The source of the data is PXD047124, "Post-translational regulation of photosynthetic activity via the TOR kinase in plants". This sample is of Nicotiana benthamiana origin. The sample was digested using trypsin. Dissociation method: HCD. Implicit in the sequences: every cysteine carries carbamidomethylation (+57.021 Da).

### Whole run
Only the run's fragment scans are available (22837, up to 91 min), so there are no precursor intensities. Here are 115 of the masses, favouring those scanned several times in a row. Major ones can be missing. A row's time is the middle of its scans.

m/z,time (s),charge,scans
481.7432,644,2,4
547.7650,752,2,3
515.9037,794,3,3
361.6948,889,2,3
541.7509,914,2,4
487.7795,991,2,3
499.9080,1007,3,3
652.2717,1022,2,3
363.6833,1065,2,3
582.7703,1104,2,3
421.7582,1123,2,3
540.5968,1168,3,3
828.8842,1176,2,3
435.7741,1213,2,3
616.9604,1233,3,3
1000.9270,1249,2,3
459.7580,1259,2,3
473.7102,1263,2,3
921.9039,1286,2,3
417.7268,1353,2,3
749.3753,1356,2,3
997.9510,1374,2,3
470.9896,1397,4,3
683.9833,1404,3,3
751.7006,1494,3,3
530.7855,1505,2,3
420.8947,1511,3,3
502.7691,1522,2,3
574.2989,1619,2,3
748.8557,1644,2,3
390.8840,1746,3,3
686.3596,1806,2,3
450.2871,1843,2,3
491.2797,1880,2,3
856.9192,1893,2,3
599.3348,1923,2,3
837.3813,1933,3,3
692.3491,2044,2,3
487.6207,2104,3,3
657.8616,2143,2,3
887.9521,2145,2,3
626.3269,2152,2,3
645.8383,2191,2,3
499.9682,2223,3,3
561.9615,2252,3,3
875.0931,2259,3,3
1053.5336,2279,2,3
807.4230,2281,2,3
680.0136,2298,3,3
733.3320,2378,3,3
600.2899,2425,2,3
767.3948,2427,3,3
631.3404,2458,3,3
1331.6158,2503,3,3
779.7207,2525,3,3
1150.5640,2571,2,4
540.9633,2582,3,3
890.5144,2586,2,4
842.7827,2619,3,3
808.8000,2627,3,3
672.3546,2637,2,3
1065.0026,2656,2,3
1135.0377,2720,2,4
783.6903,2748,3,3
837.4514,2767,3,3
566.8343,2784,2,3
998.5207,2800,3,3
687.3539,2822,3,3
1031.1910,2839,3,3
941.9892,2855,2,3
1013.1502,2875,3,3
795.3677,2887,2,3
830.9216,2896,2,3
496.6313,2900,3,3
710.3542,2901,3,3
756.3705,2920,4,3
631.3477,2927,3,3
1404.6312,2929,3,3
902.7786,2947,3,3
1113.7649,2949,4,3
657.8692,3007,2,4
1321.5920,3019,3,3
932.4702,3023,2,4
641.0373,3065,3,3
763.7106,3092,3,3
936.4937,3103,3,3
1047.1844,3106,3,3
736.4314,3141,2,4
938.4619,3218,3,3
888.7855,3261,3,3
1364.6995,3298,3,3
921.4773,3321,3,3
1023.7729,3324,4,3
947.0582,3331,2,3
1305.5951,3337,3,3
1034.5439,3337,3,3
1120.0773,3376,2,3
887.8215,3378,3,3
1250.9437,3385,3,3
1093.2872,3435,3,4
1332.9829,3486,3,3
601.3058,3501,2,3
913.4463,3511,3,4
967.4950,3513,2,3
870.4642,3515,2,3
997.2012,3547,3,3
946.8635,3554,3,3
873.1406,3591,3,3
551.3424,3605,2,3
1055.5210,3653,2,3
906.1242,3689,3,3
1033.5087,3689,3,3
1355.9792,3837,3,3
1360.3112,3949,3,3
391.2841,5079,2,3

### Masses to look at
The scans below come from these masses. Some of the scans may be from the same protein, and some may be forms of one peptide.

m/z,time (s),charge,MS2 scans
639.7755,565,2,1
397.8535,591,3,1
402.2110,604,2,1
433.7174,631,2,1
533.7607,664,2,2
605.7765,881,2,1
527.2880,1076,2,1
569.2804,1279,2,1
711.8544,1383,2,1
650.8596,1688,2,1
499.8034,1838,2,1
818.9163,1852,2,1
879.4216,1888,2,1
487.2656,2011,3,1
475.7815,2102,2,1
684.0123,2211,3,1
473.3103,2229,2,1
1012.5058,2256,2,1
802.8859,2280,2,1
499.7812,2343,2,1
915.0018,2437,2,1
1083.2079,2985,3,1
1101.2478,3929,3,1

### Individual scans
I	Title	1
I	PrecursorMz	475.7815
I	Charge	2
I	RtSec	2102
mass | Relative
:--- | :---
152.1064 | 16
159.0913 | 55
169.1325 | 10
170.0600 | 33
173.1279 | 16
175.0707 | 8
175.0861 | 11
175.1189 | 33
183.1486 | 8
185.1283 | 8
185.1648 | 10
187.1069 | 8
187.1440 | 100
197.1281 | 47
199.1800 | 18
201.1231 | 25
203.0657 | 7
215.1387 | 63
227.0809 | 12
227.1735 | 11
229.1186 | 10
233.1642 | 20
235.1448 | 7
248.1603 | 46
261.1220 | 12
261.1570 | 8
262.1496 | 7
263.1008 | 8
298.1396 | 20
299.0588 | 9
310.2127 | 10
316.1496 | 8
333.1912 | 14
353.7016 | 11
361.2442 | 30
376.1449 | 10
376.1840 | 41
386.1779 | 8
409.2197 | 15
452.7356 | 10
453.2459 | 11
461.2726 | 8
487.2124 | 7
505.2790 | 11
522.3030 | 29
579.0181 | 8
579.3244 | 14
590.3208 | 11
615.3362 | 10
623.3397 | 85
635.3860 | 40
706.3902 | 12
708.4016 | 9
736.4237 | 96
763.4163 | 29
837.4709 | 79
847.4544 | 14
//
Fragment matches: y2 (248.1603), y3 (361.2442), y5 (623.3397), y6 (736.4237), y7 (837.4709), b2 (215.1387), b5 (590.3208), b2-H2O (197.1281), b3-H2O (310.2127), a2 (187.1440), internal-DI-CO (201.1231), internal-DI (229.1186), internal-FD (263.1008), internal-LFD (376.1840)
Suggested sequence: LTLFDITK
Reliability: confident
Alternatives: none close

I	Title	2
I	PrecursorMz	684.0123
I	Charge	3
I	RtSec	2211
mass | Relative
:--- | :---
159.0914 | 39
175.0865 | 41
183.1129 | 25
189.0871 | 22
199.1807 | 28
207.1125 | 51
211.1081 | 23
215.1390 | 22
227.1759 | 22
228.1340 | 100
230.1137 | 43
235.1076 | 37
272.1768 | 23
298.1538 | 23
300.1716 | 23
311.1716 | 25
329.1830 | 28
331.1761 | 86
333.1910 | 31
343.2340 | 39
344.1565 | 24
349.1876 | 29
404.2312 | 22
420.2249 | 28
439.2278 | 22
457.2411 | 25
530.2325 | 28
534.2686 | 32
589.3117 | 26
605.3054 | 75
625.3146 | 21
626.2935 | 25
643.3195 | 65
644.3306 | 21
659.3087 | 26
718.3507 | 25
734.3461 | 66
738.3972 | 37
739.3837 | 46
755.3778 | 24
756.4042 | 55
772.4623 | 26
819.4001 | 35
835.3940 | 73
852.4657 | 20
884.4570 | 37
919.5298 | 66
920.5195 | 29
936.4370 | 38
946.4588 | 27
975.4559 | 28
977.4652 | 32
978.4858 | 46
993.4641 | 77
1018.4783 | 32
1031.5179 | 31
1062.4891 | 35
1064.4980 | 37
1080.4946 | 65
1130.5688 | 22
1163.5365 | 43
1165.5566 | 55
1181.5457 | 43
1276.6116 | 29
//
Fragment matches: nothing assigned
Suggested sequence: no peptide assigned

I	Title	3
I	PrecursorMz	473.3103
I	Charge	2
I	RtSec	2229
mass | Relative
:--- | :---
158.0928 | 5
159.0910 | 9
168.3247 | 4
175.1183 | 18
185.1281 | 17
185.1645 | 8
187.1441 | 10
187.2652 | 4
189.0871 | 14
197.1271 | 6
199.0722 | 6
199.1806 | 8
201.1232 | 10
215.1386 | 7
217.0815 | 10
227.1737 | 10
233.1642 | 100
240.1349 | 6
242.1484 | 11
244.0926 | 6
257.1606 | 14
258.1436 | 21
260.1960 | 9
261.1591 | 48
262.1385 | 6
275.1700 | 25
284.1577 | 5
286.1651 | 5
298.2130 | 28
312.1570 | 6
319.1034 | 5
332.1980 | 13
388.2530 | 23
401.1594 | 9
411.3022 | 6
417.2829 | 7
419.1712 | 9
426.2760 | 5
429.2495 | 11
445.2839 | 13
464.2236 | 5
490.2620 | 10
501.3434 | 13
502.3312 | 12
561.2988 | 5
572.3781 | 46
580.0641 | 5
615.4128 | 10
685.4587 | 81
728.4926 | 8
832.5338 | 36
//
Fragment matches: y2 (275.1700), y3 (388.2530), y4 (501.3434), y5 (572.3781), y6 (685.4587), y7 (832.5338), b2 (261.1591), b4 (445.2839), y2-H2O (257.1606), y2-NH3 (258.1436), a2 (233.1642), a4 (417.2829), internal-LA (185.1281), internal-LL-CO (199.1806), internal-LL (227.1737), internal-LQ (242.1484), internal-LAL (298.2130), internal-FLA (332.1980)
Suggested sequence: IFLALLQK
Reliability: confident
Alternatives: none close

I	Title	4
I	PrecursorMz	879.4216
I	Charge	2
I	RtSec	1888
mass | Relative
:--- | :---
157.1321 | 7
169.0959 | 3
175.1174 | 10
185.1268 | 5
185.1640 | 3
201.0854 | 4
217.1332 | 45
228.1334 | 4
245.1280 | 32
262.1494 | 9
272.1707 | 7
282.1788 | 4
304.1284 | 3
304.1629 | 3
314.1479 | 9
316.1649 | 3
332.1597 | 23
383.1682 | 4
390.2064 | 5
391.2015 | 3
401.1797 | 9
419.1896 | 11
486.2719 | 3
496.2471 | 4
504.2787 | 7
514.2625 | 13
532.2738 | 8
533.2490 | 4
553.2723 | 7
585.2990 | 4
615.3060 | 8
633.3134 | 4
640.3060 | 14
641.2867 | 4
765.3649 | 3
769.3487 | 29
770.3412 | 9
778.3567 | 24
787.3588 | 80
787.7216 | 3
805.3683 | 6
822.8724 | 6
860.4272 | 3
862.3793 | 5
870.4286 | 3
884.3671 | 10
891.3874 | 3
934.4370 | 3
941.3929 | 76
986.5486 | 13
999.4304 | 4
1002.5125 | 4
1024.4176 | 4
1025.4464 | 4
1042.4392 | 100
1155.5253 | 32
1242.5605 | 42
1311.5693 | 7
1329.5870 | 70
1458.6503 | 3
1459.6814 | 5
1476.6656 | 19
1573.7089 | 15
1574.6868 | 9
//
Fragment matches: y1 (175.1174), y2 (262.1494), y3 (390.2064), y4 (553.2723), y5 (640.3060), y6 (769.3487), y7 (884.3671), y8 (941.3929), y9 (1042.4392), y10 (1155.5253), y11 (1242.5605), y12 (1329.5870), y13 (1476.6656), y14 (1573.7089), y14++ (787.3588), y15++ (822.8724), b2 (185.1268), b3 (282.1788), y2-NH3 (245.1280), y9-H2O (1024.4176), y12-H2O (1311.5693), y13-H2O (1458.6503), y14-H2O++ (778.3567), b6-H2O (585.2990), a2 (157.1321), p-H2O++ (870.4286), internal-AP (169.0959), internal-PFS-H2O (314.1479), internal-APF (316.1649), internal-PFS (332.1597), internal-PFSS (419.1896), internal-PFSSL (532.2738)
Suggested sequence: LAPFSSLTGDESYQSR
Reliability: confident
Alternatives: none close

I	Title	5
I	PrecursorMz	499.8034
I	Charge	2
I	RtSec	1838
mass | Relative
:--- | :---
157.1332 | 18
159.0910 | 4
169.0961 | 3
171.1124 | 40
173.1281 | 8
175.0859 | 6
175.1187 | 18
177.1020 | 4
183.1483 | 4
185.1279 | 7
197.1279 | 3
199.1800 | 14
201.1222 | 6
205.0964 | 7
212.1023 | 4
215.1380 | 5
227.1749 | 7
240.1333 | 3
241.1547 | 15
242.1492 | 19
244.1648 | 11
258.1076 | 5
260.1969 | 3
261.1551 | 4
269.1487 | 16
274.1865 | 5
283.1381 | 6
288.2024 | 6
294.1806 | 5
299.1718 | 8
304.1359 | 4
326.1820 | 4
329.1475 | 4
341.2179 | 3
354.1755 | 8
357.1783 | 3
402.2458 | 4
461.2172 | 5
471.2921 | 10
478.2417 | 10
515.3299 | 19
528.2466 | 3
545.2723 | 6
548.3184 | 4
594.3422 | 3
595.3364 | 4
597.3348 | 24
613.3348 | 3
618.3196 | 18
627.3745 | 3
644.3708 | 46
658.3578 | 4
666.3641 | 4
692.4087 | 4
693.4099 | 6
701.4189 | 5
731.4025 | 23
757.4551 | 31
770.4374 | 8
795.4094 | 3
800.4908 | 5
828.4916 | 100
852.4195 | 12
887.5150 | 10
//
Fragment matches: y1 (175.1187), y2 (288.2024), y4 (515.3299), y5 (644.3708), y6 (757.4551), y7 (828.4916), b2 (171.1124), b3 (242.1492), internal-AI-CO (157.1332), internal-AI (185.1279), internal-LL-CO (199.1800), internal-LL (227.1749), internal-NLL (341.2179), internal-IEN (357.1783)
Suggested sequence: AVAIENLLR
Reliability: confident
Alternatives: none close

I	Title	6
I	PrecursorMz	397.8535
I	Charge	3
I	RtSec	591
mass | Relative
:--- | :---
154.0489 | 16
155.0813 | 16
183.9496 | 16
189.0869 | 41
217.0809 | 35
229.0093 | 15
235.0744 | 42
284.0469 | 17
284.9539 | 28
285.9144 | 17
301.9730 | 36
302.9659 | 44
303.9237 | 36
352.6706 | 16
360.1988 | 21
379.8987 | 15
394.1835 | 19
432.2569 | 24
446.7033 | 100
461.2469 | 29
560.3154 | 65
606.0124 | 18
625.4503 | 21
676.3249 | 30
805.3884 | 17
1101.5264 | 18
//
Fragment matches: nothing assigned
Suggested sequence: no peptide assigned

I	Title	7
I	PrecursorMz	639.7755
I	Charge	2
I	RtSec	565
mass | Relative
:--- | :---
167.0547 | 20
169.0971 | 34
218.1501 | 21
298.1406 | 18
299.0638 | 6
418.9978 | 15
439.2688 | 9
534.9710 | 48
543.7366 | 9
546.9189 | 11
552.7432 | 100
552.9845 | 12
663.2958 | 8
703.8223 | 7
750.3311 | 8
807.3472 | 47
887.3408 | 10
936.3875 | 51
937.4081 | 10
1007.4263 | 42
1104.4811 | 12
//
Fragment matches: y2 (218.1501), y7 (663.2958), y8 (750.3311), y9 (807.3472), y10 (936.3875), y11 (1007.4263), y12 (1104.4811), y12++ (552.7432), y12-H2O++ (543.7366), internal-PA (169.0971), internal-PAE (298.1406)
Suggested sequence: SSPAEGSDSAGDAK
Reliability: confident
Alternatives: none close

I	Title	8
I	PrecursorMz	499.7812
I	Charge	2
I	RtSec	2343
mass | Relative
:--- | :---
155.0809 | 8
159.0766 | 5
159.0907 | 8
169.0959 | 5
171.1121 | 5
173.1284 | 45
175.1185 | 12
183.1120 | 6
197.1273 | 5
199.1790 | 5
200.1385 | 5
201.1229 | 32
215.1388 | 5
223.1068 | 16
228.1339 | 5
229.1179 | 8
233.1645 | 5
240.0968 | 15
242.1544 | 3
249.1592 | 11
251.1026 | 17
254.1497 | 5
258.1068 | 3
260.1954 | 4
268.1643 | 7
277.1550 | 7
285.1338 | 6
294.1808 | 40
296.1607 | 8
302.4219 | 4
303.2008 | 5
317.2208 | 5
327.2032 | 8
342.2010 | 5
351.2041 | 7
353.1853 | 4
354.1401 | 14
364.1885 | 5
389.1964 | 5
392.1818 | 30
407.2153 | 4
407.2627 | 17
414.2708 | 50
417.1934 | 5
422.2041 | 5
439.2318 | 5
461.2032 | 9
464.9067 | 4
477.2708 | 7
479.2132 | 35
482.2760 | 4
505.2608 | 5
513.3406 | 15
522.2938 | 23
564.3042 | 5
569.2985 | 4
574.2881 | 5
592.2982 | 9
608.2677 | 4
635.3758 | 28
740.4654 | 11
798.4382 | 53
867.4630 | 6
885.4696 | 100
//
Fragment matches: y2 (294.1808), y3 (407.2627), y4 (522.2938), y5 (635.3758), y6 (798.4382), y7 (885.4696), b2 (201.1229), b3 (364.1885), b4 (477.2708), b5 (592.2982), y2-NH3 (277.1550), y4-NH3 (505.2608), y7-H2O (867.4630), b2-H2O (183.1120), b5-H2O (574.2881), a2 (173.1284), a5 (564.3042), internal-SY-CO (223.1068), internal-LD (229.1179), internal-SY (251.1026), internal-LDI (342.2010), internal-YLD (392.1818), internal-SYLD (479.2132)
Suggested sequence: ISYLDIFK
Reliability: confident
Alternatives: none close

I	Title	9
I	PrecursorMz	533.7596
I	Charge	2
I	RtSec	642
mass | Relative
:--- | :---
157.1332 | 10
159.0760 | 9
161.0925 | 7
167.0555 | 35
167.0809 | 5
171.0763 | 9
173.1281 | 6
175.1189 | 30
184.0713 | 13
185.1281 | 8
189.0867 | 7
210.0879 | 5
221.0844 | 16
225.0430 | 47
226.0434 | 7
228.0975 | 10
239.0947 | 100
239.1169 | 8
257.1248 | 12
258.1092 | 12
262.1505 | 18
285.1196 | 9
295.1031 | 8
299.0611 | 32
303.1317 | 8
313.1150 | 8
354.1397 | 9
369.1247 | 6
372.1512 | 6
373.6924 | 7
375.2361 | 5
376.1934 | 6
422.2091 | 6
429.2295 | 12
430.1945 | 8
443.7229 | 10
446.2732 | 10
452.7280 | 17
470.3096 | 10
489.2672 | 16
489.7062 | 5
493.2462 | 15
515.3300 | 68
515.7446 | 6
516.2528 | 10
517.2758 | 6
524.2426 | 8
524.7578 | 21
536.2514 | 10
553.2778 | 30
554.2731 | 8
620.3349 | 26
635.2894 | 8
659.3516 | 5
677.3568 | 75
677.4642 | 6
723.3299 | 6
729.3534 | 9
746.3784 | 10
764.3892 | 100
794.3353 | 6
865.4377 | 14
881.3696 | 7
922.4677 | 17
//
Fragment matches: y1 (175.1189), y2 (262.1505), y3 (375.2361), y4 (446.2732), y6 (620.3349), y7 (677.3568), y8 (764.3892), y9 (865.4377), y10 (922.4677), b4 (303.1317), y7-H2O (659.3516), y8-H2O (746.3784), y8-H2O++ (373.6924), y10-H2O++ (452.7280), b3-H2O (184.0713), b4-H2O (285.1196), b5-H2O (372.1512), p-H2O++ (524.7578)
Suggested sequence: GSGTSGSSALSR
Reliability: confident
Alternatives: none close

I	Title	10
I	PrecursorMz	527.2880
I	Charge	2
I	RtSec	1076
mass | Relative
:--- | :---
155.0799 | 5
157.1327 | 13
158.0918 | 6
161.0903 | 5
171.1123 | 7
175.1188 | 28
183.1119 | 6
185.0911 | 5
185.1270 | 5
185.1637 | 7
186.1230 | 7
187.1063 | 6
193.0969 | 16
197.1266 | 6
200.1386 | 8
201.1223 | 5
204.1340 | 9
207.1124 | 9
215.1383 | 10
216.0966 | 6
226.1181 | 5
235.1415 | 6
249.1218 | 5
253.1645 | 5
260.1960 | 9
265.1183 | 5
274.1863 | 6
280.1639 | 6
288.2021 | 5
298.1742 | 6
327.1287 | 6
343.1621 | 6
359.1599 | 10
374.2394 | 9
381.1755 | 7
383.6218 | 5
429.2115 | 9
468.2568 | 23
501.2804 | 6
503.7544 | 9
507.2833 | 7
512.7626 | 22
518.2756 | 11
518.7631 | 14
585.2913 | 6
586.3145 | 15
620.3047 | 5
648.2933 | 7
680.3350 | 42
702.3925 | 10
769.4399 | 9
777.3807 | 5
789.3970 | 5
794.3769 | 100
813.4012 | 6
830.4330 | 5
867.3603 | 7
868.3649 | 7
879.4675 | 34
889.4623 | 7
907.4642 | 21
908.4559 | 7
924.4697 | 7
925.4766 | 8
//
Fragment matches: y2 (260.1960), y3 (374.2394), y5 (586.3145), b4 (468.2568), b6 (680.3350), b7 (794.3769), b8 (907.4642), b4-NH3++ (226.1181), a8 (879.4675), internal-PDN (327.1287), internal-DNI (343.1621)
Suggested sequence: [Gln->pyro-Glu]-QSLRPDNIK
Reliability: fairly confident
Alternatives: none close

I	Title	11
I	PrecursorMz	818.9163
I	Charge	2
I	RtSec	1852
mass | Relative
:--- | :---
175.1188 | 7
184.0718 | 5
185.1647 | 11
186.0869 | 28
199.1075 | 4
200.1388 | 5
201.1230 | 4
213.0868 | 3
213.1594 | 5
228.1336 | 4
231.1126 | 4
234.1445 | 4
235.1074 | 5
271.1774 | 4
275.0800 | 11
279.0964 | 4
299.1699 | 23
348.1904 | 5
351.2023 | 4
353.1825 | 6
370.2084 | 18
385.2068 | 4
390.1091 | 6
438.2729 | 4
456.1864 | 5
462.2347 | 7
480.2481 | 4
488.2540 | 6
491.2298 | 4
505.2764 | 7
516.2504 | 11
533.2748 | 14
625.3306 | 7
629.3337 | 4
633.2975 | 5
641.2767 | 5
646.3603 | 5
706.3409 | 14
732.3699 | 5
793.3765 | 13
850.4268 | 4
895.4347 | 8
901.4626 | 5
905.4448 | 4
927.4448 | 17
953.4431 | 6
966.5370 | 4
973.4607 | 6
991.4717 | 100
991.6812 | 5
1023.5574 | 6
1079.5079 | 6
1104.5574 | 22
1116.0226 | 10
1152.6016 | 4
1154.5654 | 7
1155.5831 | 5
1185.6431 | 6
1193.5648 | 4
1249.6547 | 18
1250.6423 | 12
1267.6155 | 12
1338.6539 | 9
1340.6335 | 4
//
Fragment matches: y3 (351.2023), y4 (480.2481), y6 (706.3409), y7 (793.3765), y9 (991.4717), y10 (1104.5574), y11 (1267.6155), y12 (1338.6539), b2 (186.0869), b3 (299.1699), b4 (370.2084), b5 (533.2748), b6 (646.3603), y4-H2O (462.2347), y9-H2O (973.4607), b4-NH3 (353.1825), b5-NH3 (516.2504), b6-NH3 (629.3337), a3 (271.1774), a5 (505.2764), internal-PT (199.1075), internal-NI-CO (200.1388), internal-NI (228.1336), internal-AY (235.1074), internal-IAY (348.1904), internal-PTSPEE (641.2767)
Suggested sequence: ANIAYIPTSPEEGFK
Reliability: confident
Alternatives: none close
Probable co-eluting peptide: NCDPEGPLM[Oxidation]LYVSK (2+, m/z 819.88): y2 (234.1445), b2 (275.0800), b3 (390.1091), y8 (966.5370), y9 (1023.5574), y10 (1152.6016), y11 (1249.6547)

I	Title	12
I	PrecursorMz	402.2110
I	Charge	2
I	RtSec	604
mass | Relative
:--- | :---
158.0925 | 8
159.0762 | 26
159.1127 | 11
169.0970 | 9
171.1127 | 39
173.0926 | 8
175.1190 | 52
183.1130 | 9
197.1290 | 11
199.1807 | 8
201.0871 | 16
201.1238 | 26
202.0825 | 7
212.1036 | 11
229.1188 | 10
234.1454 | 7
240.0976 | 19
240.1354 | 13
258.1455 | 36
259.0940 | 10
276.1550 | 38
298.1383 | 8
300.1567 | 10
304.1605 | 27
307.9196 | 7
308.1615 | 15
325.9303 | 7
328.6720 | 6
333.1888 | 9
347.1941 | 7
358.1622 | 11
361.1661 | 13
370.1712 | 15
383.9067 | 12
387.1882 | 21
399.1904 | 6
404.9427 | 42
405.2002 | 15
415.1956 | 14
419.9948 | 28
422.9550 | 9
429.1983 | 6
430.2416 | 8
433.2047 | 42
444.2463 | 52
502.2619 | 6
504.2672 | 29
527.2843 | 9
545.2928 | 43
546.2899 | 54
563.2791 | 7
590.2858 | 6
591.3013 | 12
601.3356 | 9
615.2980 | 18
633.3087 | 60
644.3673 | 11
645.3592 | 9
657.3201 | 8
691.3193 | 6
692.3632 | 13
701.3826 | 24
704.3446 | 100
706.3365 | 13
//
Fragment matches: y2 (276.1550), y3 (405.2002), y4 (504.2672), y5 (633.3087), y6 (704.3446), b2 (171.1127), b3 (300.1567), y2-H2O (258.1455), y3-H2O (387.1882), y5-H2O (615.2980), internal-EVE (358.1622), internal-AEVE (429.1983)
Suggested sequence: VAEVEEK
Reliability: fairly confident
Alternatives: none close

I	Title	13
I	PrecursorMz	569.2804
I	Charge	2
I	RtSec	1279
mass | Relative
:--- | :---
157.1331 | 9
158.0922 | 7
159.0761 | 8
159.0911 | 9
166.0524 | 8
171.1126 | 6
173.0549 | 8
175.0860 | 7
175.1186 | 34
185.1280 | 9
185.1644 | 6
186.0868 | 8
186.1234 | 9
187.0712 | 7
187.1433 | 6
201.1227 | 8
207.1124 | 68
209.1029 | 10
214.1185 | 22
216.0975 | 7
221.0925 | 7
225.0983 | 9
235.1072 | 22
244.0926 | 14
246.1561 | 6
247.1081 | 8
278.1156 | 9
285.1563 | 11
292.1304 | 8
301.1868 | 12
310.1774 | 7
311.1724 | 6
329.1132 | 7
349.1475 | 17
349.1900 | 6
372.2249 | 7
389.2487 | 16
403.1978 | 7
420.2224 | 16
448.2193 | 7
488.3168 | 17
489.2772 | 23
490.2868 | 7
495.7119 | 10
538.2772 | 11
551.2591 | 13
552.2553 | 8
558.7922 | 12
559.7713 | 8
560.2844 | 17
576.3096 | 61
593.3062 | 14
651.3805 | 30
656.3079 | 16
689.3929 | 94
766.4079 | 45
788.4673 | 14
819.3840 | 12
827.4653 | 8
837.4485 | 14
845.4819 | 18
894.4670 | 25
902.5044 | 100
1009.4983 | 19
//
Fragment matches: y1 (175.1186), y3 (389.2487), y4 (488.3168), y5 (651.3805), y6 (766.4079), y7 (837.4485), y8 (894.4670), y9 (1009.4983), b3 (244.0926), y1-NH3 (158.0922), y3-NH3 (372.2249), a3 (216.0975)
Suggested sequence: GADGADYVTLR
Reliability: confident
Alternatives: none close
Probable co-eluting peptide: AYGGVLSGSAVR (2+, m/z 568.81): b2 (235.1072), b3 (292.1304), b4 (349.1475), b5 (448.2193), y5 (489.2772), y6 (576.3096), y7 (689.3929), y9 (845.4819), y10 (902.5044)

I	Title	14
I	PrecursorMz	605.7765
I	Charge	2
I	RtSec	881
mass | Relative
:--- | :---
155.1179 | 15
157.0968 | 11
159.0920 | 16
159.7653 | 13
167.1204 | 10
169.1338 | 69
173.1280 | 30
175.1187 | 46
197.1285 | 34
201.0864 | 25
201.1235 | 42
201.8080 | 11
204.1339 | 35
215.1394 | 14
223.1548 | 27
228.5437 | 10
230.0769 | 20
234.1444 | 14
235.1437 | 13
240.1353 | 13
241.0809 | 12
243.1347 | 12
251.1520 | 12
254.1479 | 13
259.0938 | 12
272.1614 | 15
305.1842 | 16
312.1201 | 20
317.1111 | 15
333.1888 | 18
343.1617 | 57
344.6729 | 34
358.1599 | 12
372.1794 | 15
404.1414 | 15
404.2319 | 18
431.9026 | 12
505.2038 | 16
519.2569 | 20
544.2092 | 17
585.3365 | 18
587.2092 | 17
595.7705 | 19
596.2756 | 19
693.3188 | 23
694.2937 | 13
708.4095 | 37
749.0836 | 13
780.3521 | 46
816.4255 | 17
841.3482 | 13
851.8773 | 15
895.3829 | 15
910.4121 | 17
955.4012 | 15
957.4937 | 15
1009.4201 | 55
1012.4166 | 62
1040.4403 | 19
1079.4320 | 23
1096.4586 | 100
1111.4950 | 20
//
Fragment matches: y2 (204.1339), y4 (519.2569), y6 (693.3188), y7 (780.3521), y8 (895.3829), y9 (1009.4201), y10 (1096.4586), b2 (201.1235), y10-NH3 (1079.4320), a2 (173.1280), p-H2O++ (596.2756), internal-SND (317.1111), internal-SNDS (404.1414), imm. W (159.0920)
Suggested sequence: ISNDSSSWEGK with an M+1 precursor
Reliability: confident
Alternatives: none close

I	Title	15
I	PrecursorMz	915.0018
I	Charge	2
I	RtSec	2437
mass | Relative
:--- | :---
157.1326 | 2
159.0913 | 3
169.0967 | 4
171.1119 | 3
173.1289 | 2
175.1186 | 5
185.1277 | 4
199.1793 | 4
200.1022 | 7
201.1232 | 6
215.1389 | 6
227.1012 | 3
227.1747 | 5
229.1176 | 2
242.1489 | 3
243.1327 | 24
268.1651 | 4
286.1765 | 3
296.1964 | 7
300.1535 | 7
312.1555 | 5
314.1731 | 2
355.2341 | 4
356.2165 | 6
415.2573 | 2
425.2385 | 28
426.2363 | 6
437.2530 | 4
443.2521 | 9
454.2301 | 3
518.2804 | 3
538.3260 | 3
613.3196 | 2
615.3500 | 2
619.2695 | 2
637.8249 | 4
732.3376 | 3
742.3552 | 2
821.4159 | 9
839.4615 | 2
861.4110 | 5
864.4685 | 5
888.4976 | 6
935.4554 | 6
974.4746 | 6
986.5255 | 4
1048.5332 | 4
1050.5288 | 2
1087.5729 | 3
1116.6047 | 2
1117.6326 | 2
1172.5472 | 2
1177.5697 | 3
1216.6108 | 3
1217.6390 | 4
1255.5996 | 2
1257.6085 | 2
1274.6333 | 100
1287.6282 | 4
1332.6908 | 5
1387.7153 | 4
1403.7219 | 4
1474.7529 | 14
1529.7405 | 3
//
Fragment matches: y4 (518.2804), y8 (888.4976), y10 (1116.6047), y11 (1217.6390), y12 (1332.6908), y13 (1403.7219), y14 (1474.7529), b2 (227.1747), b3 (355.2341), a2 (199.1793)
Suggested sequence: ILQAADTDISALVEIEK
Reliability: fairly confident
Alternatives: none close

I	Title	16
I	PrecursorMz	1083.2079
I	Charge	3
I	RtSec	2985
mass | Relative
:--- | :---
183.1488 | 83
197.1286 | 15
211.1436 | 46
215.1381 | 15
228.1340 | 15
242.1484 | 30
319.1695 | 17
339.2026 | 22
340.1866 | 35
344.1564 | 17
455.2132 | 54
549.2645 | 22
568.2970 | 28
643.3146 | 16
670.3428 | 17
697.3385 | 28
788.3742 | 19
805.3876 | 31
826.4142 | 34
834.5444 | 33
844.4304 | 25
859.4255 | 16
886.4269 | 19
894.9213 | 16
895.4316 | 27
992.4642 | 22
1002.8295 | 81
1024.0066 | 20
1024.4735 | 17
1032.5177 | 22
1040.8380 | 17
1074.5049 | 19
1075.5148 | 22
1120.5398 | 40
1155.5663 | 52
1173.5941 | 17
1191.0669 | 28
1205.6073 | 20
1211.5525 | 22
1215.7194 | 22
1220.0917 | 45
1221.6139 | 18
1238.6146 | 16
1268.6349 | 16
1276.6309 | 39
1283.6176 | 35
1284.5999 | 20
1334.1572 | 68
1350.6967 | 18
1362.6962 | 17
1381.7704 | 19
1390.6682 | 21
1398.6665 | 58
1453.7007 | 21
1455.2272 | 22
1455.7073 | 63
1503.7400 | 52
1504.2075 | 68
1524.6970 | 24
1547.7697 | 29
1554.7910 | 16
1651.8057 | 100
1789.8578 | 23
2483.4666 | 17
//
Fragment matches: y3 (319.1695), y5 (549.2645), y9 (992.4642), y11 (1120.5398), y12 (1283.6176), y14 (1453.7007), y16 (1651.8057), y16++ (826.4142), y17++ (894.9213), y19++ (1032.5177), y21++ (1155.5663), y22++ (1220.0917), y23++ (1276.6309), y24++ (1334.1572), y25++ (1398.6665), y26++ (1455.2272), y27++ (1503.7400), y27+++ (1002.8295), b3 (242.1484), b4 (339.2026), y17-NH3++ (886.4269), y19-NH3++ (1024.0066), internal-PLE (340.1866), internal-PLED (455.2132), internal-PLEDL (568.2970), internal-PLEDLE (697.3385)
Suggested sequence: AGLPLEDLEFVQFHPTGIYGAGCLITEGSR
Reliability: confident
Alternatives: none close

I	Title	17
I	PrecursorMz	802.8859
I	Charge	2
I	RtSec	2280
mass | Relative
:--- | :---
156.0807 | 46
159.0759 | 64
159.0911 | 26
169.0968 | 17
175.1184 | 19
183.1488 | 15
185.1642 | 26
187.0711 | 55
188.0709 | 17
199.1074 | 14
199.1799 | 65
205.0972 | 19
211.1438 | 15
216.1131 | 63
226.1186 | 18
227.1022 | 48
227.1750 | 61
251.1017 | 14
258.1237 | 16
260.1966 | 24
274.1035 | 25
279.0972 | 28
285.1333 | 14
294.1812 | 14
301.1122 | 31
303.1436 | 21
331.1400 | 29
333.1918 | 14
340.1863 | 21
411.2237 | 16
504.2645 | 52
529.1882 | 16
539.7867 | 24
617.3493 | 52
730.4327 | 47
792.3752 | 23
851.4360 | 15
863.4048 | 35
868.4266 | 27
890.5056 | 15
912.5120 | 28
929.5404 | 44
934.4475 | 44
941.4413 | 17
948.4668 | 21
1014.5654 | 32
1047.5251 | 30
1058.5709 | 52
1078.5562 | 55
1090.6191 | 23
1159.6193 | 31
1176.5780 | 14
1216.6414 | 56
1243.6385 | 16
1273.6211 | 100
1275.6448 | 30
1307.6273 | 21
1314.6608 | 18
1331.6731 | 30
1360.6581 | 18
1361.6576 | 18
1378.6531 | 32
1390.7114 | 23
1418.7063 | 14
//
Fragment matches: y2 (260.1966), y4 (504.2645), y5 (617.3493), y6 (730.4327), y9 (1058.5709), y10 (1159.6193), y11 (1216.6414), y12 (1331.6731), y13 (1418.7063), b2 (187.0711), b3 (274.1035), b6-H2O (529.1882), a2 (159.0759)
Suggested sequence: DASDGTEQALLDELK
Reliability: confident
Alternatives: none close

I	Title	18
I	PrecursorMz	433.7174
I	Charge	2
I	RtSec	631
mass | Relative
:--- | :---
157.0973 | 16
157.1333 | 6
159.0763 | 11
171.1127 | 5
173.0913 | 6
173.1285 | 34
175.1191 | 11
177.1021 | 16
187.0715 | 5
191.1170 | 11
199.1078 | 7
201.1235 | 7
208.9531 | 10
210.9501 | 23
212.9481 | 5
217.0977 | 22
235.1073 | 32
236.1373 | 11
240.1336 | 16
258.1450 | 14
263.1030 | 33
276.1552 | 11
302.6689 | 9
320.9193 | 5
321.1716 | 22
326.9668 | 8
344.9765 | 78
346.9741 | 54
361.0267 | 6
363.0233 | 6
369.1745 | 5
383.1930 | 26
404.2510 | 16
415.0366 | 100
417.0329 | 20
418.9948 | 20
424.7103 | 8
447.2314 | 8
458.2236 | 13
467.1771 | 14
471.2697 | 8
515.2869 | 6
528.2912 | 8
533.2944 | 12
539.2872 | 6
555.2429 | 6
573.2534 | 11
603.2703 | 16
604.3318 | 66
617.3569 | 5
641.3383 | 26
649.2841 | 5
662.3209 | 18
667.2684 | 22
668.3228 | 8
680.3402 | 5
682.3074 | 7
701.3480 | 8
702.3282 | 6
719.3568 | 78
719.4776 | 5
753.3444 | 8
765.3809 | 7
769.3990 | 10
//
Fragment matches: y2 (276.1552), y3 (404.2510), y4 (533.2944), y5 (604.3318), y5++ (302.6689), y6 (719.3568), b2 (263.1030), y2-H2O (258.1450), y4-H2O (515.2869), y6-H2O (701.3480), y6-NH3 (702.3282), a2 (235.1073), p-H2O++ (424.7103), internal-AEKE (458.2236)
Suggested sequence: FDAEKEK
Reliability: confident
Alternatives: none close

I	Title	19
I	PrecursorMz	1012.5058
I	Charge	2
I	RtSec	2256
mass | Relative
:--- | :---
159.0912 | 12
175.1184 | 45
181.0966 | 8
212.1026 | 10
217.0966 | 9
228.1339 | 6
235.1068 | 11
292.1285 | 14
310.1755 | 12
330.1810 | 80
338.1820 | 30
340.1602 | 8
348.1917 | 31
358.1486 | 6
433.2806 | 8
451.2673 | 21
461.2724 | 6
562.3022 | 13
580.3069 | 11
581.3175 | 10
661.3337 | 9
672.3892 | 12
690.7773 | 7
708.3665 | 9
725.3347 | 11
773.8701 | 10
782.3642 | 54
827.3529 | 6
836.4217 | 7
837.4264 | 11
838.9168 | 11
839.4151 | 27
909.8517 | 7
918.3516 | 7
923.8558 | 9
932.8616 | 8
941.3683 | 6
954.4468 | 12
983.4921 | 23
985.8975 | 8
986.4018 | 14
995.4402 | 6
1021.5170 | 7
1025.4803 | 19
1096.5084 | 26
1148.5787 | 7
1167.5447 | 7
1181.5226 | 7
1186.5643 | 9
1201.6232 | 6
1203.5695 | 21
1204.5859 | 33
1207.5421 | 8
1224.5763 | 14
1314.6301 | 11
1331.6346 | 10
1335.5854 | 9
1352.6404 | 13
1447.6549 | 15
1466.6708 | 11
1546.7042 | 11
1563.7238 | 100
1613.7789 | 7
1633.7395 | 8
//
Fragment matches: y2 (310.1755), y7 (839.4151), y8 (954.4468), y9 (1025.4803), y10 (1096.5084), y11 (1224.5763), y12 (1352.6404), y13 (1466.6708), y14 (1563.7238), y14++ (782.3642), y15++ (838.9168), b2 (235.1068), b3 (348.1917), b4 (461.2724), b12 (1314.6301), y11-NH3 (1207.5421), y12-NH3 (1335.5854), y13-NH3++ (725.3347), y14-NH3 (1546.7042), b2-H2O (217.0966), b3-H2O (330.1810), a4 (433.2806), internal-PN (212.1026), internal-PNQ (340.1602)
Suggested sequence: FSLLPNQQAADEELSAYK
Reliability: confident
Alternatives: none close

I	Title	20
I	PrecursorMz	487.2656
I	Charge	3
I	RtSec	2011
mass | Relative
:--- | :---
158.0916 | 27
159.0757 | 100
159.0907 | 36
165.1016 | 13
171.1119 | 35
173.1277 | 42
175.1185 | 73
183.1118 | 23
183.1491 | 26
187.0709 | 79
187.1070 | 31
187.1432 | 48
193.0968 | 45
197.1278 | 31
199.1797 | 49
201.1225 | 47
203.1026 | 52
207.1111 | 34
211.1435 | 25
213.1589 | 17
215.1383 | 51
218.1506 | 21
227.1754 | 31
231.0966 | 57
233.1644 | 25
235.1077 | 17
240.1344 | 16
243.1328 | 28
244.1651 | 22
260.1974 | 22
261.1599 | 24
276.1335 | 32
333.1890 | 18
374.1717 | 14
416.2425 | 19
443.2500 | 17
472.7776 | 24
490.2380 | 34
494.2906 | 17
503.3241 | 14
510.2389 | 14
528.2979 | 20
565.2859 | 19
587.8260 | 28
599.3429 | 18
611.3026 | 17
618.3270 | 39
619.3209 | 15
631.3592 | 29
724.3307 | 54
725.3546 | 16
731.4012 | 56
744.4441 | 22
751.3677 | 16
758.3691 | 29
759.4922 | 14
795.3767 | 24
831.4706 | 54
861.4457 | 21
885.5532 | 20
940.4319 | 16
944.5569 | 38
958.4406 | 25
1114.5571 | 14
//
Fragment matches: y2 (218.1506), y4 (494.2906), y5 (631.3592), y6 (744.4441), y7 (831.4706), y7++ (416.2425), y8 (944.5569), y8++ (472.7776), y10++ (587.8260), b2 (187.0709), b10++ (565.2859), y2-NH3 (201.1225), y9-H2O++ (528.2979), b6-H2O (611.3026), a2 (159.0757), internal-VTEL (443.2500)
Suggested sequence: DAVTELSLHYLAK
Reliability: confident
Alternatives: none close

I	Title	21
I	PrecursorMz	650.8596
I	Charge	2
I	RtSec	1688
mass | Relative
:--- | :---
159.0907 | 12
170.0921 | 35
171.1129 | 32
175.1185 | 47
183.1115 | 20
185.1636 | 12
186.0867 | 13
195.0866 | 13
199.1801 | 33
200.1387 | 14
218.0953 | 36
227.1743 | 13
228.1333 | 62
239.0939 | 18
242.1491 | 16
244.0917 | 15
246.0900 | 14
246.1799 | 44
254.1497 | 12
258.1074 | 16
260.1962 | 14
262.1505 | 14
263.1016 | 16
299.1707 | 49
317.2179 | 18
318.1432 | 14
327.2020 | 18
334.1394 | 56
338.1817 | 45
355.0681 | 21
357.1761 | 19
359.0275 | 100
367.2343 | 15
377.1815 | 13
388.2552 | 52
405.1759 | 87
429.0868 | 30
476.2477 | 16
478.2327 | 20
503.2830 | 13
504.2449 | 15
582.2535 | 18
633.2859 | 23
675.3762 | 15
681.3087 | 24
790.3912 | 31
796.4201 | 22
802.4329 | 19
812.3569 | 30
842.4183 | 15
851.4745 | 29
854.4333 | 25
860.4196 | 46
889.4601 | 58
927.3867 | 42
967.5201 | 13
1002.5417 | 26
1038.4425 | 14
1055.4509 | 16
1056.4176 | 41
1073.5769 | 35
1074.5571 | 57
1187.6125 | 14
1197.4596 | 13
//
Fragment matches: y2 (260.1962), y4 (503.2830), y7 (802.4329), y8 (889.4601), y9 (1002.5417), y10 (1073.5769), y11 (1187.6125), b2 (228.1333), b3 (299.1707), a2 (200.1387)
Suggested sequence: INALSAEVENLK
Reliability: confident
Alternatives: none close

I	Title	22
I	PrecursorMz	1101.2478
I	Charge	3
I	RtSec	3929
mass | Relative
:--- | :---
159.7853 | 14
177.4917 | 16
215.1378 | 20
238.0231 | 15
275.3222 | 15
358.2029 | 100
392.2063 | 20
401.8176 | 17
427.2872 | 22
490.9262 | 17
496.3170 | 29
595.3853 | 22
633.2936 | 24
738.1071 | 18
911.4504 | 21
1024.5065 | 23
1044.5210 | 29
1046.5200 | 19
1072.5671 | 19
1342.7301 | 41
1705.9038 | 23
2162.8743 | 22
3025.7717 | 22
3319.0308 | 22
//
Fragment matches: nothing assigned
Suggested sequence: not identified

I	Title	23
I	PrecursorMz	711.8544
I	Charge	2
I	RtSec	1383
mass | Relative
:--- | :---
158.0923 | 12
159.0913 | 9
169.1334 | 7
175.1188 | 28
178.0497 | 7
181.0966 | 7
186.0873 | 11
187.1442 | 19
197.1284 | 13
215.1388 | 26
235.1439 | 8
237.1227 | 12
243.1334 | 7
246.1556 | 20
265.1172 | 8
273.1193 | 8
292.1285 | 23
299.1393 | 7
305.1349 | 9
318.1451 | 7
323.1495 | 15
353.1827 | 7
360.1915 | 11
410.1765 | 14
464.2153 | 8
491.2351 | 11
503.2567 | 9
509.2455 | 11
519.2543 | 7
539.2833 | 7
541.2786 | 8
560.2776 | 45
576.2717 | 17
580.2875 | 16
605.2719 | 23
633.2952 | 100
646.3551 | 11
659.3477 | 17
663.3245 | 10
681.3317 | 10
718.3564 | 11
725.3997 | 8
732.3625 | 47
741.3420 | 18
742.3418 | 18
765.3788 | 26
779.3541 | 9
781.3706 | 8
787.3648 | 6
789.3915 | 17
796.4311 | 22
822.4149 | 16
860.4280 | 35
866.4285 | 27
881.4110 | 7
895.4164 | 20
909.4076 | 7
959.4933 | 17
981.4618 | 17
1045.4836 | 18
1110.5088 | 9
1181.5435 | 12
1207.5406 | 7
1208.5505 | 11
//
Fragment matches: y1 (175.1188), y2 (246.1556), y5 (605.2719), y6 (718.3564), y7 (789.3915), y8 (860.4280), y9 (959.4933), b4 (464.2153), y1-NH3 (158.0923), y8-CH4SO (796.4311), b3-H2O (318.1451)
Suggested sequence: ATYQVAALPM[Oxidation]DAR
Reliability: confident
Alternatives: none close

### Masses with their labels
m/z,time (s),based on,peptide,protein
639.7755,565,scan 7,SSPAEGSDSAGDAK,"Triose phosphate/phosphate translocator, chloroplastic (A0A1U7YN51)"
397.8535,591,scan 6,no label,-
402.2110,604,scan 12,VAEVEEK,"20 kDa chaperonin, chloroplastic (A0A1U7W025)"
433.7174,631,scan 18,FDAEKEK,Calnexin homolog 1-like (A0A1U7Y0A6)
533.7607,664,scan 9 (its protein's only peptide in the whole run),GSGTSGSSALSR,Uncharacterized protein At3g49720 (A0A1S3YR05) (rests on one peptide)
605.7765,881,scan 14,ISNDSSSWEGK with an M+1 precursor,methionine S-methyltransferase (A0A1U7XZH9)
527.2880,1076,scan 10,[Gln->pyro-Glu]-QSLRPDNIK,Eukaryotic initiation factor 4A-11 (Q40465)
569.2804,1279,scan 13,GADGADYVTLR,"20 kDa chaperonin, chloroplastic (A0A1U7W025)"
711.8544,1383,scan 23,ATYQVAALPM[Oxidation]DAR,Ribonuclease UK114 (A0A1U7VKW8)
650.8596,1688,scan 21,INALSAEVENLK,Myosin-17-like (A0A1U7YHH6)
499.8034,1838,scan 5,AVAIENLLR,methionine S-methyltransferase (A0A1U7XZH9)
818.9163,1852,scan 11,ANIAYIPTSPEEGFK,methionine S-methyltransferase (A0A1U7XZH9)
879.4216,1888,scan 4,LAPFSSLTGDESYQSR,NbHMGS1a
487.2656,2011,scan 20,DAVTELSLHYLAK,T-complex protein 1 subunit delta (A0A1U7Y5F3)
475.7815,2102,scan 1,LTLFDITK,Pyrophosphate--fructose 6-phosphate 1-phosphotransferase subunit alpha (A0A1U7WD12)
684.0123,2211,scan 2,no label,-
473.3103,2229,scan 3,IFLALLQK,methionine S-methyltransferase (A0A1U7XZH9)
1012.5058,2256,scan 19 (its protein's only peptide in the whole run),FSLLPNQQAADEELSAYK,Potassium transporter (A0A1U7VTG5) (rests on one peptide)
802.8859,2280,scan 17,DASDGTEQALLDELK,Glutathione S-transferase DHAR2 (A0A1U7WUT2)
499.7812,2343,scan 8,ISYLDIFK,1-deoxy-D-xylulose-5-phosphate reductoisomerase (A0A1U7W774)
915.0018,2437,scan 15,ILQAADTDISALVEIEK,methionine S-methyltransferase (A0A1U7XZH9)
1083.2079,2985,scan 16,AGLPLEDLEFVQFHPTGIYGAGCLITEGSR,"Succinate dehydrogenase [ubiquinone] flavoprotein subunit, mitochondrial (A0A1U7Y5Z6)"
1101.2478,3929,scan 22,no label,-

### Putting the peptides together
- Scans 3, 5, 11, 14 and 15: 5 peptides of methionine S-methyltransferase (LOC104242875, A0A1U7XZH9, Nicotiana sylvestris). These scans cover residues 46-53, 308-324, 461-469, 801-815 and 1016-1026 of its 1083 residues.
- Scans 12 and 13: 2 peptides of 20 kDa chaperonin, chloroplastic (LOC104221237, A0A1U7W025, Nicotiana sylvestris). These scans cover residues 170-176 and 233-243 of its 252 residues.